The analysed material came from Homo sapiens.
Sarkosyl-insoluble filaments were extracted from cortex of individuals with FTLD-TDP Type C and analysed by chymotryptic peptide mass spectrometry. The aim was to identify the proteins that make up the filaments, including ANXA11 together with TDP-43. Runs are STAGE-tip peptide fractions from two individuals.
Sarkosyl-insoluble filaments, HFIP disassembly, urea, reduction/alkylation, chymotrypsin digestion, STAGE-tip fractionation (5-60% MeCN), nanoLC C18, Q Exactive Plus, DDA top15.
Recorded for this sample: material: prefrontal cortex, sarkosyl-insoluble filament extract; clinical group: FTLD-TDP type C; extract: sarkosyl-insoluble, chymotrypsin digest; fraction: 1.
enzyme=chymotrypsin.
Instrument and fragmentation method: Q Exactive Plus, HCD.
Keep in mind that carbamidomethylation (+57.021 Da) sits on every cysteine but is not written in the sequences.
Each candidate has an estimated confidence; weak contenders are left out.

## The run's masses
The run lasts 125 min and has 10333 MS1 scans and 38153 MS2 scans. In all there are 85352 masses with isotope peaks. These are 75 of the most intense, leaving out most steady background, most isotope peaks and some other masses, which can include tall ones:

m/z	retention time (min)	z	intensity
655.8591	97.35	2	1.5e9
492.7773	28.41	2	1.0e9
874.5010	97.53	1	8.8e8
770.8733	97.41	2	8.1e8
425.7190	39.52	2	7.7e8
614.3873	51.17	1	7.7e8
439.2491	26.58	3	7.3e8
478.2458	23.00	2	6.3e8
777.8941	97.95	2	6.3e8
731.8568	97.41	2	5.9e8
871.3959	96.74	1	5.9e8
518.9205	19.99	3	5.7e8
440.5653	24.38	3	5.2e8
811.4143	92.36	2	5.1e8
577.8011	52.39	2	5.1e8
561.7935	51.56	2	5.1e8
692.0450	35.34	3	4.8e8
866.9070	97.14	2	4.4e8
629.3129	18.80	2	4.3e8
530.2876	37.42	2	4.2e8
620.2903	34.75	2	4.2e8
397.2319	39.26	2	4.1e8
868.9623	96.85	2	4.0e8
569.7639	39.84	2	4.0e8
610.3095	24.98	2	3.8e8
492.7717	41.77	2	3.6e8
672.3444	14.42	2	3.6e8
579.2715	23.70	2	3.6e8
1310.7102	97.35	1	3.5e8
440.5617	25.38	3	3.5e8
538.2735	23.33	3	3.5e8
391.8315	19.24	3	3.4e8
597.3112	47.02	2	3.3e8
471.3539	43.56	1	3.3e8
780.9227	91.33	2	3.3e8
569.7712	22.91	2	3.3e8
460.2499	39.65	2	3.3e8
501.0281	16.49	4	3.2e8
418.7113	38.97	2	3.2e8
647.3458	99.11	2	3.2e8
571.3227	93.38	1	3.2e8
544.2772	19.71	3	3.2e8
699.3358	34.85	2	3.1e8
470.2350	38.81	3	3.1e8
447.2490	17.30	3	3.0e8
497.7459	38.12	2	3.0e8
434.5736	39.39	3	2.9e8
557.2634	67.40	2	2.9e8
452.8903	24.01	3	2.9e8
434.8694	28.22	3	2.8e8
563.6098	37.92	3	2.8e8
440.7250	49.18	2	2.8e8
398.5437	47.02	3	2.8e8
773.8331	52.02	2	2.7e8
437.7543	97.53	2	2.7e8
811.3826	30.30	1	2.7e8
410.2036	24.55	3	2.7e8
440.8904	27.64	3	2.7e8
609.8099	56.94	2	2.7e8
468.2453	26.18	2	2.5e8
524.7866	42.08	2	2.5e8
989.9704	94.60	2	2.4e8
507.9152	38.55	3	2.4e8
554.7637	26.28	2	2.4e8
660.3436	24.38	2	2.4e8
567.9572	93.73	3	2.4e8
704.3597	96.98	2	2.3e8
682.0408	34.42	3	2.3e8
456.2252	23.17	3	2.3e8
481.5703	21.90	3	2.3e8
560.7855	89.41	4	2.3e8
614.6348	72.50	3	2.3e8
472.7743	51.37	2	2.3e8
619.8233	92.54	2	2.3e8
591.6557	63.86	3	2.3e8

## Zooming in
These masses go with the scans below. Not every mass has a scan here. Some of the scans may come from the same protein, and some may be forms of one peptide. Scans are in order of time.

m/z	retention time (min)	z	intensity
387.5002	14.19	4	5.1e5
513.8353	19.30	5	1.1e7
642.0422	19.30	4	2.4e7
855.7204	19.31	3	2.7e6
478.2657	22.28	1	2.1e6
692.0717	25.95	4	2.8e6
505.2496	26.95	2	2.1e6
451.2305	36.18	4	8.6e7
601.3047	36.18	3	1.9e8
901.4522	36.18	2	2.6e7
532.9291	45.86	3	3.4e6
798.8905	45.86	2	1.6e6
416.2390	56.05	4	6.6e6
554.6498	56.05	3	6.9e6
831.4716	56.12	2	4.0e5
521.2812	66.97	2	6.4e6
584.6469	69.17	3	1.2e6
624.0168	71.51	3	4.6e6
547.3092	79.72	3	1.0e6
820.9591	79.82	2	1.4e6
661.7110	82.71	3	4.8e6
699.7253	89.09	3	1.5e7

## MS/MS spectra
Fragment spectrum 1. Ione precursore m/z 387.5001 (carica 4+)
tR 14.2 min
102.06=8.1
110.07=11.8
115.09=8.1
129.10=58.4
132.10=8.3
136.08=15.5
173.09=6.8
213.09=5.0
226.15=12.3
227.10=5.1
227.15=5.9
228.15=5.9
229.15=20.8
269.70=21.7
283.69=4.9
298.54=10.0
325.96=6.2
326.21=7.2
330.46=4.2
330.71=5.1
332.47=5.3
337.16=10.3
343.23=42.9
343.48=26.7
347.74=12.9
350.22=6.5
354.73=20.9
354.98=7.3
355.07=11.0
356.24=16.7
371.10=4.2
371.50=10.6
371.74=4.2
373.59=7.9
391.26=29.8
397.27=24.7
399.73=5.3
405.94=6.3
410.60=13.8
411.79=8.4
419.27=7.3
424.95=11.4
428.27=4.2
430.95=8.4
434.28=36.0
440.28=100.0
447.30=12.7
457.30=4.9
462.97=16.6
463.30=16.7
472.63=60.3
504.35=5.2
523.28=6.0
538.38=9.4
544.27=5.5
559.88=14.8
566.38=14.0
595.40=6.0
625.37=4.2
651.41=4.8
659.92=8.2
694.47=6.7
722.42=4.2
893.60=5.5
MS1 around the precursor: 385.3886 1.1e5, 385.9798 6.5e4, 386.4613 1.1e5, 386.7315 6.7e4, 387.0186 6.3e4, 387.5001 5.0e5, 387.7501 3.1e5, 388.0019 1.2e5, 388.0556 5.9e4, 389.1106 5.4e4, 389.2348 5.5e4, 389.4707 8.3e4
Matched peaks: b12^3 at 440.28, b13^3 at 472.63, b11^3 at 397.27, y2 at 229.15, b3 at 356.24, b10^2 at 559.88, b5 at 566.38, b6^2 at 347.74, b8^2 at 447.30, internal-KP at 226.15, b8^3 at 298.54, a5 at 538.38, b7^2 at 411.79, y1 at 132.10, b12^2 at 659.92, imm(E) at 102.06, b10^3 at 373.59, b6 at 694.47, internal-PKAEP at 523.28, b11^2 at 595.40, b4^2 at 227.15, b2 at 228.15, b8 at 893.60, y12^4 at 330.71, internal-EP at 227.10, b5^2 at 283.69, b12-NH3^2 at 651.41
Likeliest peptide: RAKPIKKAPKAEPL (99%)
Source protein: Isoform 2 of Receptor expression-enhancing protein 2 (REEP2, Q9BRK0-2) (or a close relative)

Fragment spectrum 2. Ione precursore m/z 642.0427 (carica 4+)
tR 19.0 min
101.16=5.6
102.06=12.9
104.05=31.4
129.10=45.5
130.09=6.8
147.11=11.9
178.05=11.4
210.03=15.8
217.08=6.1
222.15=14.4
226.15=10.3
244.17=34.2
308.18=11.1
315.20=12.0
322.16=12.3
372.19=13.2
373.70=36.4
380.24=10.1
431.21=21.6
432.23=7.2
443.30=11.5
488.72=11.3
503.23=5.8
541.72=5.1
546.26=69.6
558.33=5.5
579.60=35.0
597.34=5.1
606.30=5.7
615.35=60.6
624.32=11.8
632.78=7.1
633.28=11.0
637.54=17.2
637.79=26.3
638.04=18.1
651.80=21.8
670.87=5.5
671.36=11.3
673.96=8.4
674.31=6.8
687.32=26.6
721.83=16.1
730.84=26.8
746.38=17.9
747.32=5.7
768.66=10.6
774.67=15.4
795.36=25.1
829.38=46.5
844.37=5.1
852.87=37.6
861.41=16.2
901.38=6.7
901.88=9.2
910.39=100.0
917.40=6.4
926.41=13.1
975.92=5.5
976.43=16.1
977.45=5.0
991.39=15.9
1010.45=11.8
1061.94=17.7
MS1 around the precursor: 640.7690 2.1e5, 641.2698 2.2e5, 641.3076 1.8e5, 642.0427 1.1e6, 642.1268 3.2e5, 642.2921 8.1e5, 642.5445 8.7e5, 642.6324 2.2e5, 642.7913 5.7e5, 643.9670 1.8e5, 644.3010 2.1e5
Matched peaks: b17^2 at 910.39, b5 at 546.26, y6 at 615.35, b8 at 829.38, y1-H2O at 129.10, b16^2 at 852.87, y7^2 at 373.70, y16^3 at 579.60, y2 at 244.17, imm(M) at 104.05, b14^2 at 730.84, b13^2 at 687.32, prec-NH3^4 at 637.79, b15^2 at 795.36, b12^2 at 651.80, y8^2 at 431.21, prec-NH3^4 M+1 at 638.04, y7 at 746.38, b20^2 at 1061.94, prec-H2O^4 at 637.54, y8 at 861.41, b14-H2O^2 at 721.83, b22^3 at 774.67, y4^2 at 222.15, internal-GDKA at 372.19, y17^2 at 926.41, imm(E) at 102.06, b6^2 at 322.16, y3 at 315.20, y1 at 147.11, y19^2 at 1010.45, y4 at 443.30, y9^2 at 488.72, y6^2 at 308.18, y2-H2O at 226.15, b17-NH3^2 at 901.88, y1-NH3 at 130.09, b17-H2O^2 at 901.38, y17-H2O^2 at 917.40, internal-SE at 217.08, y14^2 at 747.32, y5 at 558.33, b18^2 at 975.92, y6-H2O at 597.34
Likeliest peptide: RSSTNPADSRTEASEDDMGDKAPK (99%)
Source protein: Isoform 2 of Receptor expression-enhancing protein 2 (REEP2, Q9BRK0-2) (or a close relative)

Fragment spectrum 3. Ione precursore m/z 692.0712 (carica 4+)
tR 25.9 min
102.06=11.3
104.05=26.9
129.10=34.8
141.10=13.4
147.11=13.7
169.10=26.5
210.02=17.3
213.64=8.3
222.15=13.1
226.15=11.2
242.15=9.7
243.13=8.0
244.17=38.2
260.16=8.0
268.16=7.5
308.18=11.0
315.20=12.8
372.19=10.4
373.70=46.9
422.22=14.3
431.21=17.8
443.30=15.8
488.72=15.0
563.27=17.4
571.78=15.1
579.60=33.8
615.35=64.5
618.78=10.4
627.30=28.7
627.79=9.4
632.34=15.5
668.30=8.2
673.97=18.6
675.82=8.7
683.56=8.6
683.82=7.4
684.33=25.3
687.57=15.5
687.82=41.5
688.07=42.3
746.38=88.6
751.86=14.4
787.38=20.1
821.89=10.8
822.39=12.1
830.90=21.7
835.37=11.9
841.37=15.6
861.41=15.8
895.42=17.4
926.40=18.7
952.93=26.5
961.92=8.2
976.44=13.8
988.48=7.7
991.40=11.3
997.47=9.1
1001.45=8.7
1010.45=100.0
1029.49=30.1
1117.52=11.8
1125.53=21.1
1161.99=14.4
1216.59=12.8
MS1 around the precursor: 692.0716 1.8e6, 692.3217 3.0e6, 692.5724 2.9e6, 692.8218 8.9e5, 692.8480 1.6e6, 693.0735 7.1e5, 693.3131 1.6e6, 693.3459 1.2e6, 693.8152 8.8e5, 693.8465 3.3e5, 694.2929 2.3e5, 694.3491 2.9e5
Against scan 2, this peptide measures about 200.11 Da heavier. Recurring here: that scan's y4^2, y6, y6^2, y8, y8^2, y9^2, y16^3 and y17^2. Moved by the same mass, divided by the ion's charge: that scan's b5 to 746.38 (b7 here), b6^2 to 422.22 (b8^2 here), b8 to 1029.49 (b10 here), b12^2 to 751.86 (b14^2 here), b13^2 to 787.38 (b15^2 here).
Matched peaks: b19^2 at 1010.45, b7 at 746.38, y6 at 615.35, b7^2 at 373.70, prec-NH3^4 M+1 at 688.07, prec-NH3^4 at 687.82, y2 at 244.17, y1-H2O at 129.10, y16^3 at 579.60, b10 at 1029.49, imm(M) at 104.05, b18^2 at 952.93, internal-PA at 169.10, b16^2 at 830.90, b15^2 at 787.38, y17^2 at 926.40, b19^3 at 673.97, y8^2 at 431.21, b17^2 at 895.42, y8 at 861.41, y4 at 443.30, b24^3 at 841.37, b6 at 632.34, prec-H2O^4 at 687.57, y9^2 at 488.72, b14^2 at 751.86, b22^2 at 1161.99, b8^2 at 422.22, y9 at 976.44, y1 at 147.11, internal-PA-CO at 141.10, y4^2 at 222.15, y3 at 315.20, b16-NH3^2 at 822.39, imm(E) at 102.06, y2-H2O at 226.15, y6^2 at 308.18, b16-H2O^2 at 821.89, internal-GDKA at 372.19, b19-H2O^2 at 1001.45, y4-NH3^2 at 213.64, y18^2 at 961.92
Likeliest peptide: SLRSSTNPADSRTEASEDDMGDKAPK (99%)
Source protein: Isoform 2 of Receptor expression-enhancing protein 2 (REEP2, Q9BRK0-2) (or a close relative)

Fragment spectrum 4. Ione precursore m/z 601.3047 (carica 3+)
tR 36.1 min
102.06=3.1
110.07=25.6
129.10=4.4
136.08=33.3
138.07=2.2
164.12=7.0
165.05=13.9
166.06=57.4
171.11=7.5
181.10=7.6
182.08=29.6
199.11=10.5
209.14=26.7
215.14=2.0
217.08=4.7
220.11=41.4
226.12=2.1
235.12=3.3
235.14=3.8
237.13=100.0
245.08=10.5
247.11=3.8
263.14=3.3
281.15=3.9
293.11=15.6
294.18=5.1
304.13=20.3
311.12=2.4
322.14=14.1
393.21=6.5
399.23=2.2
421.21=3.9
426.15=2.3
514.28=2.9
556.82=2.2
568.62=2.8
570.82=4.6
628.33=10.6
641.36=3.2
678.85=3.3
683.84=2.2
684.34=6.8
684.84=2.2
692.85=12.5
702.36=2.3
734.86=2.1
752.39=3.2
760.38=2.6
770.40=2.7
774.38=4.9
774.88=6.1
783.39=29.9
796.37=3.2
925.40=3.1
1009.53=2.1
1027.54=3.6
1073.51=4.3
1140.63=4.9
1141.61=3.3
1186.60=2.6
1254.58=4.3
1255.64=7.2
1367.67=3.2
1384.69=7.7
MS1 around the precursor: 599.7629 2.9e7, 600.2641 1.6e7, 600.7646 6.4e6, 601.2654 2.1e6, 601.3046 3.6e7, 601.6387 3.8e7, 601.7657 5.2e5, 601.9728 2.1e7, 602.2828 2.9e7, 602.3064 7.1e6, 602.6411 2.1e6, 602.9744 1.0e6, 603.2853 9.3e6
Matched peaks: b2 at 237.13, imm(Y) at 136.08, y13^2 at 783.39, y1 at 182.08, a2 at 209.14, imm(H) at 110.07, y2-H2O at 293.11, internal-DE at 245.08, internal-PT at 199.11, internal-PT-H2O at 181.10, internal-PT-CO at 171.11, y11^2 at 684.34, y13-NH3^2 at 774.88, y13-H2O^2 at 774.38, internal-DE-CO at 217.08, y10 at 1254.58, internal-HP at 235.12, y11 at 1367.67, internal-PTLSNK at 641.36, y6 at 796.37, imm(E) at 102.06, y2 at 311.12, y3 at 426.15, internal-PTLS at 399.23, y12^2 at 734.86, internal-TL at 215.14
Likeliest peptide: VHPTLSNKEKEIDEY (99%)
Source protein: Isoform 2 of Receptor expression-enhancing protein 2 (REEP2, Q9BRK0-2) (or a close relative)

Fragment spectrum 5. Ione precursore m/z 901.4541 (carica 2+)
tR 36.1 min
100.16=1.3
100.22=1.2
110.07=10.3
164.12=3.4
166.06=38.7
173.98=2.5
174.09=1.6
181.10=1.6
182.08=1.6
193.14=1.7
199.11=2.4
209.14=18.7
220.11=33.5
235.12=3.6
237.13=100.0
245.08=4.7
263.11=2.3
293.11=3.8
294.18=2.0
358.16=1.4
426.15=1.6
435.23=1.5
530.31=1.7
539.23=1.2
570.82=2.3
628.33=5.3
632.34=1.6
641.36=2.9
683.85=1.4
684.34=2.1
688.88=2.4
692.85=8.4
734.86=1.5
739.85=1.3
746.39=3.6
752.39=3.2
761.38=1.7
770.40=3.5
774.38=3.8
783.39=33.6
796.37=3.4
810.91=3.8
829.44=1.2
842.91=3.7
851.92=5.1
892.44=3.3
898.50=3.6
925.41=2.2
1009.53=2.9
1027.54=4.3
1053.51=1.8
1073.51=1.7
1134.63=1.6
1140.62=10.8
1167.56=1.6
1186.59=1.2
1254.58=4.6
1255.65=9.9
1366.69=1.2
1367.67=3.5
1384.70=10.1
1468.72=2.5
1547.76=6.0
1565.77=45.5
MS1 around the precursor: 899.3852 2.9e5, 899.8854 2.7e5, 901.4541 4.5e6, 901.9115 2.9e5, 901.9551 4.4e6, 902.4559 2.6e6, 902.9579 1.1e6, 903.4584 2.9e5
The same neutral mass as scan 4, in a different charge state and at about the same time. The peaks in common include scan 4's y1, y3, y6, y10, y11, y11^2, y12^2 and y13^2.
Matched peaks: b2 at 237.13, y13 at 1565.77, y13^2 at 783.39, a2 at 209.14, imm(H) at 110.07, y13-H2O at 1547.76, y14^2 at 851.92, internal-DE at 245.08, y10 at 1254.58, b14^2 at 810.91, y13-H2O^2 at 774.38, y2-H2O at 293.11, y14-H2O^2 at 842.91, internal-HP at 235.12, b13^2 at 746.39, y11 at 1367.67, y6 at 796.37, prec-H2O^2 at 892.44, internal-PTLSNK at 641.36, y12 at 1468.72, b12^2 at 688.88, internal-PT at 199.11, y7 at 925.41, y11^2 at 684.34, y8 at 1053.51, b5-H2O at 530.31, internal-PT-H2O at 181.10, y9 at 1167.56, y3 at 426.15, y1 at 182.08, b10 at 1134.63, b11^2 at 632.34, b4 at 435.23, y12^2 at 734.86, internal-EID at 358.16, y4 at 539.23
Likeliest peptide: VHPTLSNKEKEIDEY (99%)
Source protein: Isoform 2 of Receptor expression-enhancing protein 2 (REEP2, Q9BRK0-2) (or a close relative)

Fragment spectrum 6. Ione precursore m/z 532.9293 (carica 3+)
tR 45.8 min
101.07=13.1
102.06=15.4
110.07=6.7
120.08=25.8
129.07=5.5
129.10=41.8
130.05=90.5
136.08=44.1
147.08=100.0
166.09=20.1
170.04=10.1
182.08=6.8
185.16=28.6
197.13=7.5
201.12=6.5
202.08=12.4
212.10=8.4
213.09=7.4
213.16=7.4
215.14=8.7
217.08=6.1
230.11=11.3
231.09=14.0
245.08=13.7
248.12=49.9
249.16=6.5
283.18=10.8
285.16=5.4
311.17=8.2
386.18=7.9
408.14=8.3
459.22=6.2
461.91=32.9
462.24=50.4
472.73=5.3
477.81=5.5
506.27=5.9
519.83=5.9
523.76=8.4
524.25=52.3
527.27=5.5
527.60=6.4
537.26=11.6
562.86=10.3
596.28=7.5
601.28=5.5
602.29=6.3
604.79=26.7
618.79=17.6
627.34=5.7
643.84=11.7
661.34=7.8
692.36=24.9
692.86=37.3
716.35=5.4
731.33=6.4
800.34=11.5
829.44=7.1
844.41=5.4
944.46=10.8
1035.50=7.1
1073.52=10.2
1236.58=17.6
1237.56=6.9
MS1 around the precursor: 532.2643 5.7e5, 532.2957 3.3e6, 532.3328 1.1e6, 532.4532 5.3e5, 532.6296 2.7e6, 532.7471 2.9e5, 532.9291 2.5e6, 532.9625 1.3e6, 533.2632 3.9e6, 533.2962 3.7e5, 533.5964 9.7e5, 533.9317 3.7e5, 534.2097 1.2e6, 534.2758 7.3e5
Matched peaks: y1 at 147.08, y1-NH3 at 130.05, y2 at 248.12, imm(Y) at 136.08, b10 at 1236.58, b10^2 at 618.79, imm(E) at 102.06, y2-NH3 at 231.09, imm(Q) at 101.07, b2 at 202.08, b9^2 at 537.26, b4^2 at 230.11, b8 at 944.46, internal-DEY at 408.14, b7 at 829.44, b4 at 459.22, y1-H2O at 129.07, b6 at 716.35, b8^2 at 472.73
Likeliest peptide: SNKEKEIDEYITQ (99%)
Source protein: Isoform 2 of Receptor expression-enhancing protein 2 (REEP2, Q9BRK0-2) (or a close relative)

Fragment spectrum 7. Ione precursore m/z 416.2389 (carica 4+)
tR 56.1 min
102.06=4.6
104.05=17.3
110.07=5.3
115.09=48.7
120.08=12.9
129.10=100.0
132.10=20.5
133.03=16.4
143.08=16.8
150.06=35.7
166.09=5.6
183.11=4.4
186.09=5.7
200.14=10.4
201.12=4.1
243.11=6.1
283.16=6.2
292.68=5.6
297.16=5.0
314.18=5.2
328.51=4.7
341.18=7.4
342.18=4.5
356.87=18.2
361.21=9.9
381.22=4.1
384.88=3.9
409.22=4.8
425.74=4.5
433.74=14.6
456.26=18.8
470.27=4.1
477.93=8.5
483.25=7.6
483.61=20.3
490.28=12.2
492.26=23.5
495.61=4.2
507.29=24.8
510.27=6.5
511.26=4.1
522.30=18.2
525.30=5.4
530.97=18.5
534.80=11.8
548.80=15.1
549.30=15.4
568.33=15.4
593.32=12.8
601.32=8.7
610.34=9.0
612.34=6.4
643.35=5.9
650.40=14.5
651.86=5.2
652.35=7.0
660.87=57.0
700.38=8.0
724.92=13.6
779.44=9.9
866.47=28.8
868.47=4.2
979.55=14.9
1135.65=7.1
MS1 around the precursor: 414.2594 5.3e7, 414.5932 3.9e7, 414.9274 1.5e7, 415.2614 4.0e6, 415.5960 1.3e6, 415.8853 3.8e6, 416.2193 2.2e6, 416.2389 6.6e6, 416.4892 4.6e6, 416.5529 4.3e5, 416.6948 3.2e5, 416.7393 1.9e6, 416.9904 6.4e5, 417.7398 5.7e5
Matched peaks: y12^2 at 660.87, a2 at 115.09, y7 at 866.47, y14^3 at 507.29, y13^3 at 483.61, y15^3 at 530.97, y4 at 522.30, b2 at 143.08, y10^2 at 568.33, y8 at 979.55, y7^2 at 433.74, y5 at 650.40, y13^2 at 724.92, imm(F) at 120.08, y8^2 at 490.28, internal-AK at 200.14, y6 at 779.44, y10 at 1135.65, y12-NH3^2 at 652.35, b6-NH3 at 510.27, internal-GQG at 243.11, internal-GQ at 186.09, y1 at 166.09, internal-KGQ at 314.18, y12-H2O^2 at 651.86, y3 at 409.22, imm(E) at 102.06, internal-GQGV at 342.18, internal-LS-H2O at 183.11, internal-LS at 201.12, y6-H2O^2 at 381.22
Likeliest peptide: AAAKGQGVLSEKLRSF (99%)
Source protein: Isoform 2 of Receptor expression-enhancing protein 2 (REEP2, Q9BRK0-2)

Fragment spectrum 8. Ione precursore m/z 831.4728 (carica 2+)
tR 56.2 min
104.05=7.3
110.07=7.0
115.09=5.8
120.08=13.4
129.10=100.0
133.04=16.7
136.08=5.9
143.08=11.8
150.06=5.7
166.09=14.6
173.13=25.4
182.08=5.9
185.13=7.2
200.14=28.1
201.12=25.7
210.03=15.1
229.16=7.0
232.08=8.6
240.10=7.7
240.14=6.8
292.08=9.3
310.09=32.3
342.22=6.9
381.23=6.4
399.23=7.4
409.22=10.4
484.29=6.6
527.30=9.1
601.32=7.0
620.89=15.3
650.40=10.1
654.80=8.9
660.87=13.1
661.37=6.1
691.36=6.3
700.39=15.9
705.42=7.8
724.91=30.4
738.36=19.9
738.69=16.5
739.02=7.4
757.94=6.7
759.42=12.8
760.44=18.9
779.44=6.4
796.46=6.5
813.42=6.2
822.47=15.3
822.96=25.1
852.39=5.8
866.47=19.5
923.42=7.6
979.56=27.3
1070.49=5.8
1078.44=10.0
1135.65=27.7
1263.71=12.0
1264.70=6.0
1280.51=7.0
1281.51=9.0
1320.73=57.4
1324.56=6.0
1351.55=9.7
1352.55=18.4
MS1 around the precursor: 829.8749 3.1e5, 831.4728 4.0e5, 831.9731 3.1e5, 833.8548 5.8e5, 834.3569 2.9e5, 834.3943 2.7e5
The same neutral mass as scan 7, at another charge and at about the same time. Recurring here: that scan's y3, y5, y6, y7, y8, y10, y12^2 and y13^2.
Matched peaks: y12 at 1320.73, y13^2 at 724.91, internal-AK at 200.14, y10 at 1135.65, y8 at 979.56, internal-LS at 201.12, internal-LS-CO at 173.13, prec-NH3^2 at 822.96, y7 at 866.47, y14^2 at 760.44, prec-H2O^2 at 822.47, y1 at 166.09, imm(F) at 120.08, y12^2 at 660.87, y11 at 1263.71, b2 at 143.08, y3 at 409.22, y5 at 650.40, b6 at 527.30, b14^2 at 705.42, b5 at 399.23, b4 at 342.22, b9 at 796.46, b5-H2O at 381.23, y6 at 779.44, a2 at 115.09
Likeliest peptide: AAAKGQGVLSEKLRSF (99%)
Source protein: Isoform 2 of Receptor expression-enhancing protein 2 (REEP2, Q9BRK0-2)

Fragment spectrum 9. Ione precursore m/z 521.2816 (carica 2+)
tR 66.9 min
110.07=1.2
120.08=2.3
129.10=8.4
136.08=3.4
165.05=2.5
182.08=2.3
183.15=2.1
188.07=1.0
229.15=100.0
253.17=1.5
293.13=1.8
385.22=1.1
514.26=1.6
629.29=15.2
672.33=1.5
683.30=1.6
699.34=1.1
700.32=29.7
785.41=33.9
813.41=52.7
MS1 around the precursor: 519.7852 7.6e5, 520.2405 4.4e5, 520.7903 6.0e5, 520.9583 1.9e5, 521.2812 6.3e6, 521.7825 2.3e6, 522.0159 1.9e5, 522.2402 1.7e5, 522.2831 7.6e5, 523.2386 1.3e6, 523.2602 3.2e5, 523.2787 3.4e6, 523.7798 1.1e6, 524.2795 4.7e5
Matched peaks: y2 at 229.15, b7 at 813.41, a7 at 785.41, b6 at 700.32, b5 at 629.29, b4 at 514.26, b6-NH3 at 683.30, b2-NH3 at 253.17, a6 at 672.33, b3 at 385.22
Likeliest peptide: IRDEDALPL (99%)
Source protein: Isoform 2 of Receptor expression-enhancing protein 2 (REEP2, Q9BRK0-2) (or a close relative)

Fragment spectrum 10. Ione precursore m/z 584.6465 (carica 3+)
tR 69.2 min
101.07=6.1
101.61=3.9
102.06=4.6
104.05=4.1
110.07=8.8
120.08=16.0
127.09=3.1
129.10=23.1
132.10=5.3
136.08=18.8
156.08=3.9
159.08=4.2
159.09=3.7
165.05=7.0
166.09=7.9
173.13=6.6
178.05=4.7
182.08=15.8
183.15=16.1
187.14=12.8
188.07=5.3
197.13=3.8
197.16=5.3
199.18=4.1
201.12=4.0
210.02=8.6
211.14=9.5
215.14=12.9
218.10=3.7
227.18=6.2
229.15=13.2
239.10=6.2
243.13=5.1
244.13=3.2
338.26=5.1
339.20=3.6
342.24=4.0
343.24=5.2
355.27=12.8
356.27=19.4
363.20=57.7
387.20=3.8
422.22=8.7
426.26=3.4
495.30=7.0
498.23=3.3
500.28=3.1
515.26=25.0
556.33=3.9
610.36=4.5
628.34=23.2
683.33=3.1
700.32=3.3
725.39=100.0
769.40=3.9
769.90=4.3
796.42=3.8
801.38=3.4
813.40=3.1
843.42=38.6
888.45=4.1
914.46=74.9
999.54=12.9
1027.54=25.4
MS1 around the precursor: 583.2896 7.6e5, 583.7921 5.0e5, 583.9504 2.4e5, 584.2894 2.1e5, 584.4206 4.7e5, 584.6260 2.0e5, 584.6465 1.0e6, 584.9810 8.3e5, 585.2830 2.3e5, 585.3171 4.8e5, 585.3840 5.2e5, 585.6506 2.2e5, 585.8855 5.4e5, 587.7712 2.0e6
Matched peaks: y6 at 725.39, b8 at 914.46, y6^2 at 363.20, b7 at 843.42, b9 at 1027.54, y4 at 515.26, y5 at 628.34, internal-LP-CO at 183.15, b2 at 215.14, a9 at 999.54, a2 at 187.14, internal-LP at 211.14, b7^2 at 422.22, internal-PLQR at 495.30, internal-LI at 227.18, imm(Q) at 101.07, imm(E) at 102.06, y13^2 M+1 at 769.90, internal-LI-CO at 199.18, y13^2 at 769.40, b2-H2O at 197.13, y3 at 387.20, internal-PLQ at 339.20, y4-NH3 at 498.23
Likeliest peptide: TLIRDEDALPLQRPD (99%)
Source protein: Isoform 2 of Receptor expression-enhancing protein 2 (REEP2, Q9BRK0-2) (or a close relative)

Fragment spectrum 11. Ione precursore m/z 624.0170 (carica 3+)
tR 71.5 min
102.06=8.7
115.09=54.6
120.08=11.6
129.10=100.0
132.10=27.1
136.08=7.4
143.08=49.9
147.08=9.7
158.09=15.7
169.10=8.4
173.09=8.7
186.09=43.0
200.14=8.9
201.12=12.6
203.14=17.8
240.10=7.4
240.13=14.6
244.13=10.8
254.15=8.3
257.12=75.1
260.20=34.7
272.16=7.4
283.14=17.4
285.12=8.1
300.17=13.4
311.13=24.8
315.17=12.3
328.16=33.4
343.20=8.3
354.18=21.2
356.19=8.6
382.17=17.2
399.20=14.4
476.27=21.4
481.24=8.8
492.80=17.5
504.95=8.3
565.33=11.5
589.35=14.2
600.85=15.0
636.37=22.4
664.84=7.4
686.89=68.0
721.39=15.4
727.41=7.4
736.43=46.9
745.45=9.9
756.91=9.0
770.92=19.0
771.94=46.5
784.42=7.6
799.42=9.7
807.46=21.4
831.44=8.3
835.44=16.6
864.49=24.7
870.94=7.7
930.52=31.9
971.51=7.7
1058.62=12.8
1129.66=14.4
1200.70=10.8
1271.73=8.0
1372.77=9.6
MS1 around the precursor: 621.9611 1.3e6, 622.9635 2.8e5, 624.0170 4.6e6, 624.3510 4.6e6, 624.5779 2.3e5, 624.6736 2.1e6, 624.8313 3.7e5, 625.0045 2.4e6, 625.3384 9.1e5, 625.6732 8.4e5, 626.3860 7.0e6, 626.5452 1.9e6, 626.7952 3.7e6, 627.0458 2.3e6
Matched peaks: b3 at 257.12, y14^2 at 686.89, a2 at 115.09, b2 at 143.08, y15^2 at 736.43, y16^2 at 771.94, internal-AN at 186.09, y2 at 260.20, b4 at 328.16, y9 at 930.52, y1 at 132.10, b4-NH3 at 311.13, y18^2 at 864.49, y13^2 at 636.37, y4 at 476.27, y17^2 at 807.46, b5-NH3 at 382.17, internal-AN-CO at 158.09, y12^2 at 600.85, b5 at 399.20, y11 at 1129.66, y5 at 589.35, a4 at 300.17, y10 at 1058.62, internal-VT at 201.12, internal-TAAA at 315.17, y11^2 at 565.33, y12 at 1200.70, internal-TAA at 244.13, y7 at 745.45, y14 at 1372.77, internal-AK at 200.14, b6-NH3 at 481.24, imm(E) at 102.06, internal-TA at 173.09, internal-NAAV at 356.19, internal-AAVT at 343.20, internal-AVT-H2O at 254.15, y13 at 1271.73, internal-AVT at 272.16, b3-NH3 at 240.10
Likeliest peptide: AANAAVTAAAKGQGVLSEKL (99%)
Source protein: Isoform 2 of Receptor expression-enhancing protein 2 (REEP2, Q9BRK0-2)

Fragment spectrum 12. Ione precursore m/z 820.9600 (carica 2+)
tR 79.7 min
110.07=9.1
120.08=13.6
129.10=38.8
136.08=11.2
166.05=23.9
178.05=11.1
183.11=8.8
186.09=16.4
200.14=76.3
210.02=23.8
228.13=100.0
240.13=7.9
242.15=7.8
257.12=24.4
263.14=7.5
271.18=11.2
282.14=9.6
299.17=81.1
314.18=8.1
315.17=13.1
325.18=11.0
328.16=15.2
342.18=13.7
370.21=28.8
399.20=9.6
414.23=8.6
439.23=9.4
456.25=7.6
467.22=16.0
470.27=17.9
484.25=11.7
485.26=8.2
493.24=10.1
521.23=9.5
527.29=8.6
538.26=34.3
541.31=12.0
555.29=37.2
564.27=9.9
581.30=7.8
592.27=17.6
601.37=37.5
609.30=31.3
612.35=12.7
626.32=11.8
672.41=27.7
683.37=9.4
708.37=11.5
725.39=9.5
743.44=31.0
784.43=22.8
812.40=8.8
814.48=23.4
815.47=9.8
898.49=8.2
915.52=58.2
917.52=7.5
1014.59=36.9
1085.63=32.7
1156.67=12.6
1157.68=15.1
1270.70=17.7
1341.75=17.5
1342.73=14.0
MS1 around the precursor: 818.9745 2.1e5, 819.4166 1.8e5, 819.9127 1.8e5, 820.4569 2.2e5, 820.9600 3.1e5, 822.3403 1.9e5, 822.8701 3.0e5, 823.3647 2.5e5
Matched peaks: b2 at 228.13, b3 at 299.17, a2 at 200.14, y10 at 915.52, y6 at 601.37, b6 at 555.29, y11 at 1014.59, b6-NH3 at 538.26, y12 at 1085.63, b7-NH3 at 609.30, y8 at 743.44, b4 at 370.21, y7 at 672.41, internal-AAN at 257.12, y9 at 814.48, y14 at 1270.70, y15 at 1341.75, internal-AN at 186.09, internal-AANA at 328.16, y13 M+1 at 1157.68, internal-GQGV at 342.18, internal-TAAA at 315.17, y13 at 1156.67, b7 at 626.32, b5 at 484.25, b8-NH3 at 708.37, a3 at 271.18, b3-NH3 at 282.14, b8 at 725.39, a6 at 527.29, internal-KGQ at 314.18, internal-AAV at 242.15, a5 at 456.25
Likeliest peptide: NLAANAAVTAAAKGQGVL via the M+1 peak (99%)
Source protein: Isoform 2 of Receptor expression-enhancing protein 2 (REEP2, Q9BRK0-2)

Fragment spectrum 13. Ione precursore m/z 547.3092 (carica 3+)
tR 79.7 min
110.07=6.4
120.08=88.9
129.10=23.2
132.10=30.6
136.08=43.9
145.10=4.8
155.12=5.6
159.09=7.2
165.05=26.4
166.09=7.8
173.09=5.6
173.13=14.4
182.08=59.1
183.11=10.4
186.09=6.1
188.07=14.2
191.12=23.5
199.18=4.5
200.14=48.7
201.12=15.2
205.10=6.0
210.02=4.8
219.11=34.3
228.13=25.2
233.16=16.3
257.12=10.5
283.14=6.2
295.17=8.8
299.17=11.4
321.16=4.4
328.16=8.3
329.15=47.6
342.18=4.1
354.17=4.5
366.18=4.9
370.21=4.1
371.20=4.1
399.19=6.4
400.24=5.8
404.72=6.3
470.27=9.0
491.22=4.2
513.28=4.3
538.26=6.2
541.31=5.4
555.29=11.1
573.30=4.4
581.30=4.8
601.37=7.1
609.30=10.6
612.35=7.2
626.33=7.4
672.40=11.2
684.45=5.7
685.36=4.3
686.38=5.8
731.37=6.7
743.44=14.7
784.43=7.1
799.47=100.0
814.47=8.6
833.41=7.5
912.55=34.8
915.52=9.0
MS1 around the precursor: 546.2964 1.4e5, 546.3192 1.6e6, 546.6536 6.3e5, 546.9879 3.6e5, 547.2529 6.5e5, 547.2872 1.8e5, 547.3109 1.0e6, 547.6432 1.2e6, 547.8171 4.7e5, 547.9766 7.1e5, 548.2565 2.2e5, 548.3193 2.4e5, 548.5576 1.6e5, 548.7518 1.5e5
Matched peaks: a2 at 200.14, y1 at 132.10, b2 at 228.13, y8 at 743.44, b3 at 299.17, y7 at 672.40, b6 at 555.29, b7-NH3 at 609.30, internal-AAN at 257.12, y10 at 915.52, y9 at 814.47, internal-AANA at 328.16, b7 at 626.33, y6 at 601.37, b6-NH3 at 538.26, prec-H2O^3 at 541.31, b4 at 370.21, internal-KGQG at 371.20, internal-GQGV at 342.18
Likeliest peptide: NLAANAAVTAAAKGQGVL (99%)
Source protein: Isoform 2 of Receptor expression-enhancing protein 2 (REEP2, Q9BRK0-2)

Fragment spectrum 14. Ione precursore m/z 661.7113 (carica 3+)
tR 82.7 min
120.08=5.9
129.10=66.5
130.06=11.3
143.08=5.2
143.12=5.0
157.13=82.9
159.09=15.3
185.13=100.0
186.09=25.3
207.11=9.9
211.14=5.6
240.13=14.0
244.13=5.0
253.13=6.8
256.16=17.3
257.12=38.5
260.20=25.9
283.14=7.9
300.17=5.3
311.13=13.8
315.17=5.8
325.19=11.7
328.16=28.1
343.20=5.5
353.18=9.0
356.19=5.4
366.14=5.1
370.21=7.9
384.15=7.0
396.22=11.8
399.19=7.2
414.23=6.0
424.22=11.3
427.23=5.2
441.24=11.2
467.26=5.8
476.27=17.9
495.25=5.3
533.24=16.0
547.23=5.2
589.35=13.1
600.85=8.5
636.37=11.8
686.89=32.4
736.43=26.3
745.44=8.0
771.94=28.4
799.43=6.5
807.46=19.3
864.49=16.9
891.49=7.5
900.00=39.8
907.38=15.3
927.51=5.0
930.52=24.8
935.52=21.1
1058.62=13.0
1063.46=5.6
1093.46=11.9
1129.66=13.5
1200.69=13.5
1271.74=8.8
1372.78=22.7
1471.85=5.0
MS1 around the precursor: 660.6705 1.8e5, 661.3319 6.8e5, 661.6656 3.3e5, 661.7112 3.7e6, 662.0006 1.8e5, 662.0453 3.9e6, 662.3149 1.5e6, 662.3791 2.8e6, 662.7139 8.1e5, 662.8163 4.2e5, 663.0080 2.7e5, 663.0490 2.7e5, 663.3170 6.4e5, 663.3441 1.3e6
Compared with scan 11, the neutral mass is about 113.08 Da heavier. Recurring here: scan 11's y13, y13^2, y14, y14^2, y15^2, y16^2, y17^2 and y18^2. Shifted by that mass: scan 11's b2 to 256.16 (b3 here), b3 to 370.21 (b4 here), b4 to 441.24 (b5 here).
Matched peaks: b2 at 185.13, a2 at 157.13, y19^2 at 900.00, internal-AAN at 257.12, y14^2 at 686.89, y16^2 at 771.94, internal-AANA at 328.16, y15^2 at 736.43, y2 at 260.20, internal-AN at 186.09, y9 at 930.52, y14 at 1372.78, y20^2 at 935.52, y17^2 at 807.46, y4 at 476.27, b3 at 256.16, y18^2 at 864.49, y11 at 1129.66, y12 at 1200.69, y5 at 589.35, y10 at 1058.62, y13^2 at 636.37, b5-NH3 at 424.22, b5 at 441.24, b4-NH3 at 353.18, y13 at 1271.74, y12^2 at 600.85, y7 at 745.44, b4 at 370.21, y19-NH3^2 at 891.49, internal-TAAA at 315.17, internal-AAVT at 343.20, internal-NAAV at 356.19, b6-NH3 at 495.25, internal-AA at 143.08, y15 at 1471.85, internal-TAA at 244.13
Likeliest peptide: LAANAAVTAAAKGQGVLSEKL (99%)
Source protein: Isoform 2 of Receptor expression-enhancing protein 2 (REEP2, Q9BRK0-2)

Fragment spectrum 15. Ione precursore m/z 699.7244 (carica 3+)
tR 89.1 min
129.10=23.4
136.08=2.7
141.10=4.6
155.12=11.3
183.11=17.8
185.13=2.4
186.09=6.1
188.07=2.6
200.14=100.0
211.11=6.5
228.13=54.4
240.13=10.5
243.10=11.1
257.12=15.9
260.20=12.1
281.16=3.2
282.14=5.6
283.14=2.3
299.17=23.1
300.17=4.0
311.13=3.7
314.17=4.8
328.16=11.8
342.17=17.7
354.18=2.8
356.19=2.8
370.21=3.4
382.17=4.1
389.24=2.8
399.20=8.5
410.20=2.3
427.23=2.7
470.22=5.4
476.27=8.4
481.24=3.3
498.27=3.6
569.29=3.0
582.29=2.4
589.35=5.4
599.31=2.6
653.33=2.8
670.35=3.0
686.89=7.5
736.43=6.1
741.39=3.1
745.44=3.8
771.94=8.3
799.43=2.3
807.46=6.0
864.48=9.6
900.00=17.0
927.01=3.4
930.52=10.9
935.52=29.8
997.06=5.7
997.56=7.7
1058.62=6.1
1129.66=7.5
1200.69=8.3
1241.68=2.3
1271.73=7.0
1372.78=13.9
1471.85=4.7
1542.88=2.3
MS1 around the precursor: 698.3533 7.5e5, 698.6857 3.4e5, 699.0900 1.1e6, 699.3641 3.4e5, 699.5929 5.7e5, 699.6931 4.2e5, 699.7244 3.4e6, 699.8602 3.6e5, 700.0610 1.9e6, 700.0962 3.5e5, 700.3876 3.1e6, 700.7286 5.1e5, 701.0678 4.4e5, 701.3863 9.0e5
Compared with scan 14, this peptide measures about 114.04 Da heavier. Recurring here: scan 14's y14^2, y15, y15^2, y16^2, y17^2, y18^2, y19^2 and y20^2. Moved by the same mass: that scan's b2 to 299.17 (b3 here), b3 to 370.21 (b4 here).
Matched peaks: a2 at 200.14, b2 at 228.13, y20^2 at 935.52, b3 at 299.17, y19^2 at 900.00, internal-AAN at 257.12, y14 at 1372.78, y2 at 260.20, internal-AANA at 328.16, y9 at 930.52, y18^2 at 864.48, y4 at 476.27, y16^2 at 771.94, y12 at 1200.69, y14^2 at 686.89, y11 at 1129.66, y13 at 1271.73, b2-NH3 at 211.11, internal-AN at 186.09, y15^2 at 736.43, y10 at 1058.62, y17^2 at 807.46, b3-NH3 at 282.14, y5 at 589.35, y15 at 1471.85, y7 at 745.44, b4 at 370.21, y20-NH3^2 at 927.01, b3-H2O at 281.16, internal-NAAV at 356.19, y3 at 389.24, internal-LA at 185.13, y16 at 1542.88
Likeliest peptide: NLAANAAVTAAAKGQGVLSEKL (99%)
Source protein: Isoform 2 of Receptor expression-enhancing protein 2 (REEP2, Q9BRK0-2)

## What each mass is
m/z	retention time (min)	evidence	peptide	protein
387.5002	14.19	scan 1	RAKPIKKAPKAEPL	REEP2 (or a close relative)
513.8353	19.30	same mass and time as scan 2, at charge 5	RSSTNPADSRTEASEDDMGDKAPK	REEP2 (or a close relative)
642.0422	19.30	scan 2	RSSTNPADSRTEASEDDMGDKAPK	REEP2 (or a close relative)
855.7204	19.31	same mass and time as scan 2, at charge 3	RSSTNPADSRTEASEDDMGDKAPK	REEP2 (or a close relative)
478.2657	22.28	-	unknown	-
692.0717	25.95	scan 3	SLRSSTNPADSRTEASEDDMGDKAPK	REEP2 (or a close relative)
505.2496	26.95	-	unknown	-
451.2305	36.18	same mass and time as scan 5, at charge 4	VHPTLSNKEKEIDEY	REEP2 (or a close relative)
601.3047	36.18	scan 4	VHPTLSNKEKEIDEY	REEP2 (or a close relative)
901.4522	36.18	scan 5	VHPTLSNKEKEIDEY	REEP2 (or a close relative)
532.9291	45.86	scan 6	SNKEKEIDEYITQ	REEP2 (or a close relative)
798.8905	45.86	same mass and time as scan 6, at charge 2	SNKEKEIDEYITQ	REEP2 (or a close relative)
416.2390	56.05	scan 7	AAAKGQGVLSEKLRSF	REEP2
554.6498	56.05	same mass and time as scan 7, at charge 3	AAAKGQGVLSEKLRSF	REEP2
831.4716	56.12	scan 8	AAAKGQGVLSEKLRSF	REEP2
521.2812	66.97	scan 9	IRDEDALPL	REEP2 (or a close relative)
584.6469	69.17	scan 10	TLIRDEDALPLQRPD	REEP2 (or a close relative)
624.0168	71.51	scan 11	AANAAVTAAAKGQGVLSEKL	REEP2
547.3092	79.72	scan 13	NLAANAAVTAAAKGQGVL	REEP2
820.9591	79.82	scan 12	NLAANAAVTAAAKGQGVL via the M+1 peak	REEP2
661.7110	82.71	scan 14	LAANAAVTAAAKGQGVLSEKL	REEP2
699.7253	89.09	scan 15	NLAANAAVTAAAKGQGVLSEKL	REEP2

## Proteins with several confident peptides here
- Scans 1, 2, 3, 4, 5, 6, 7, 8, 9, 10, 11, 12, 13, 14 and 15: 12 peptides of Isoform 2 of Receptor expression-enhancing protein 2 (REEP2, Q9BRK0-2). These scans cover residues 92-109, 127-151, 157-171 and 195-234 of its 254 residues. 7 of the peptides could also come from a close relative.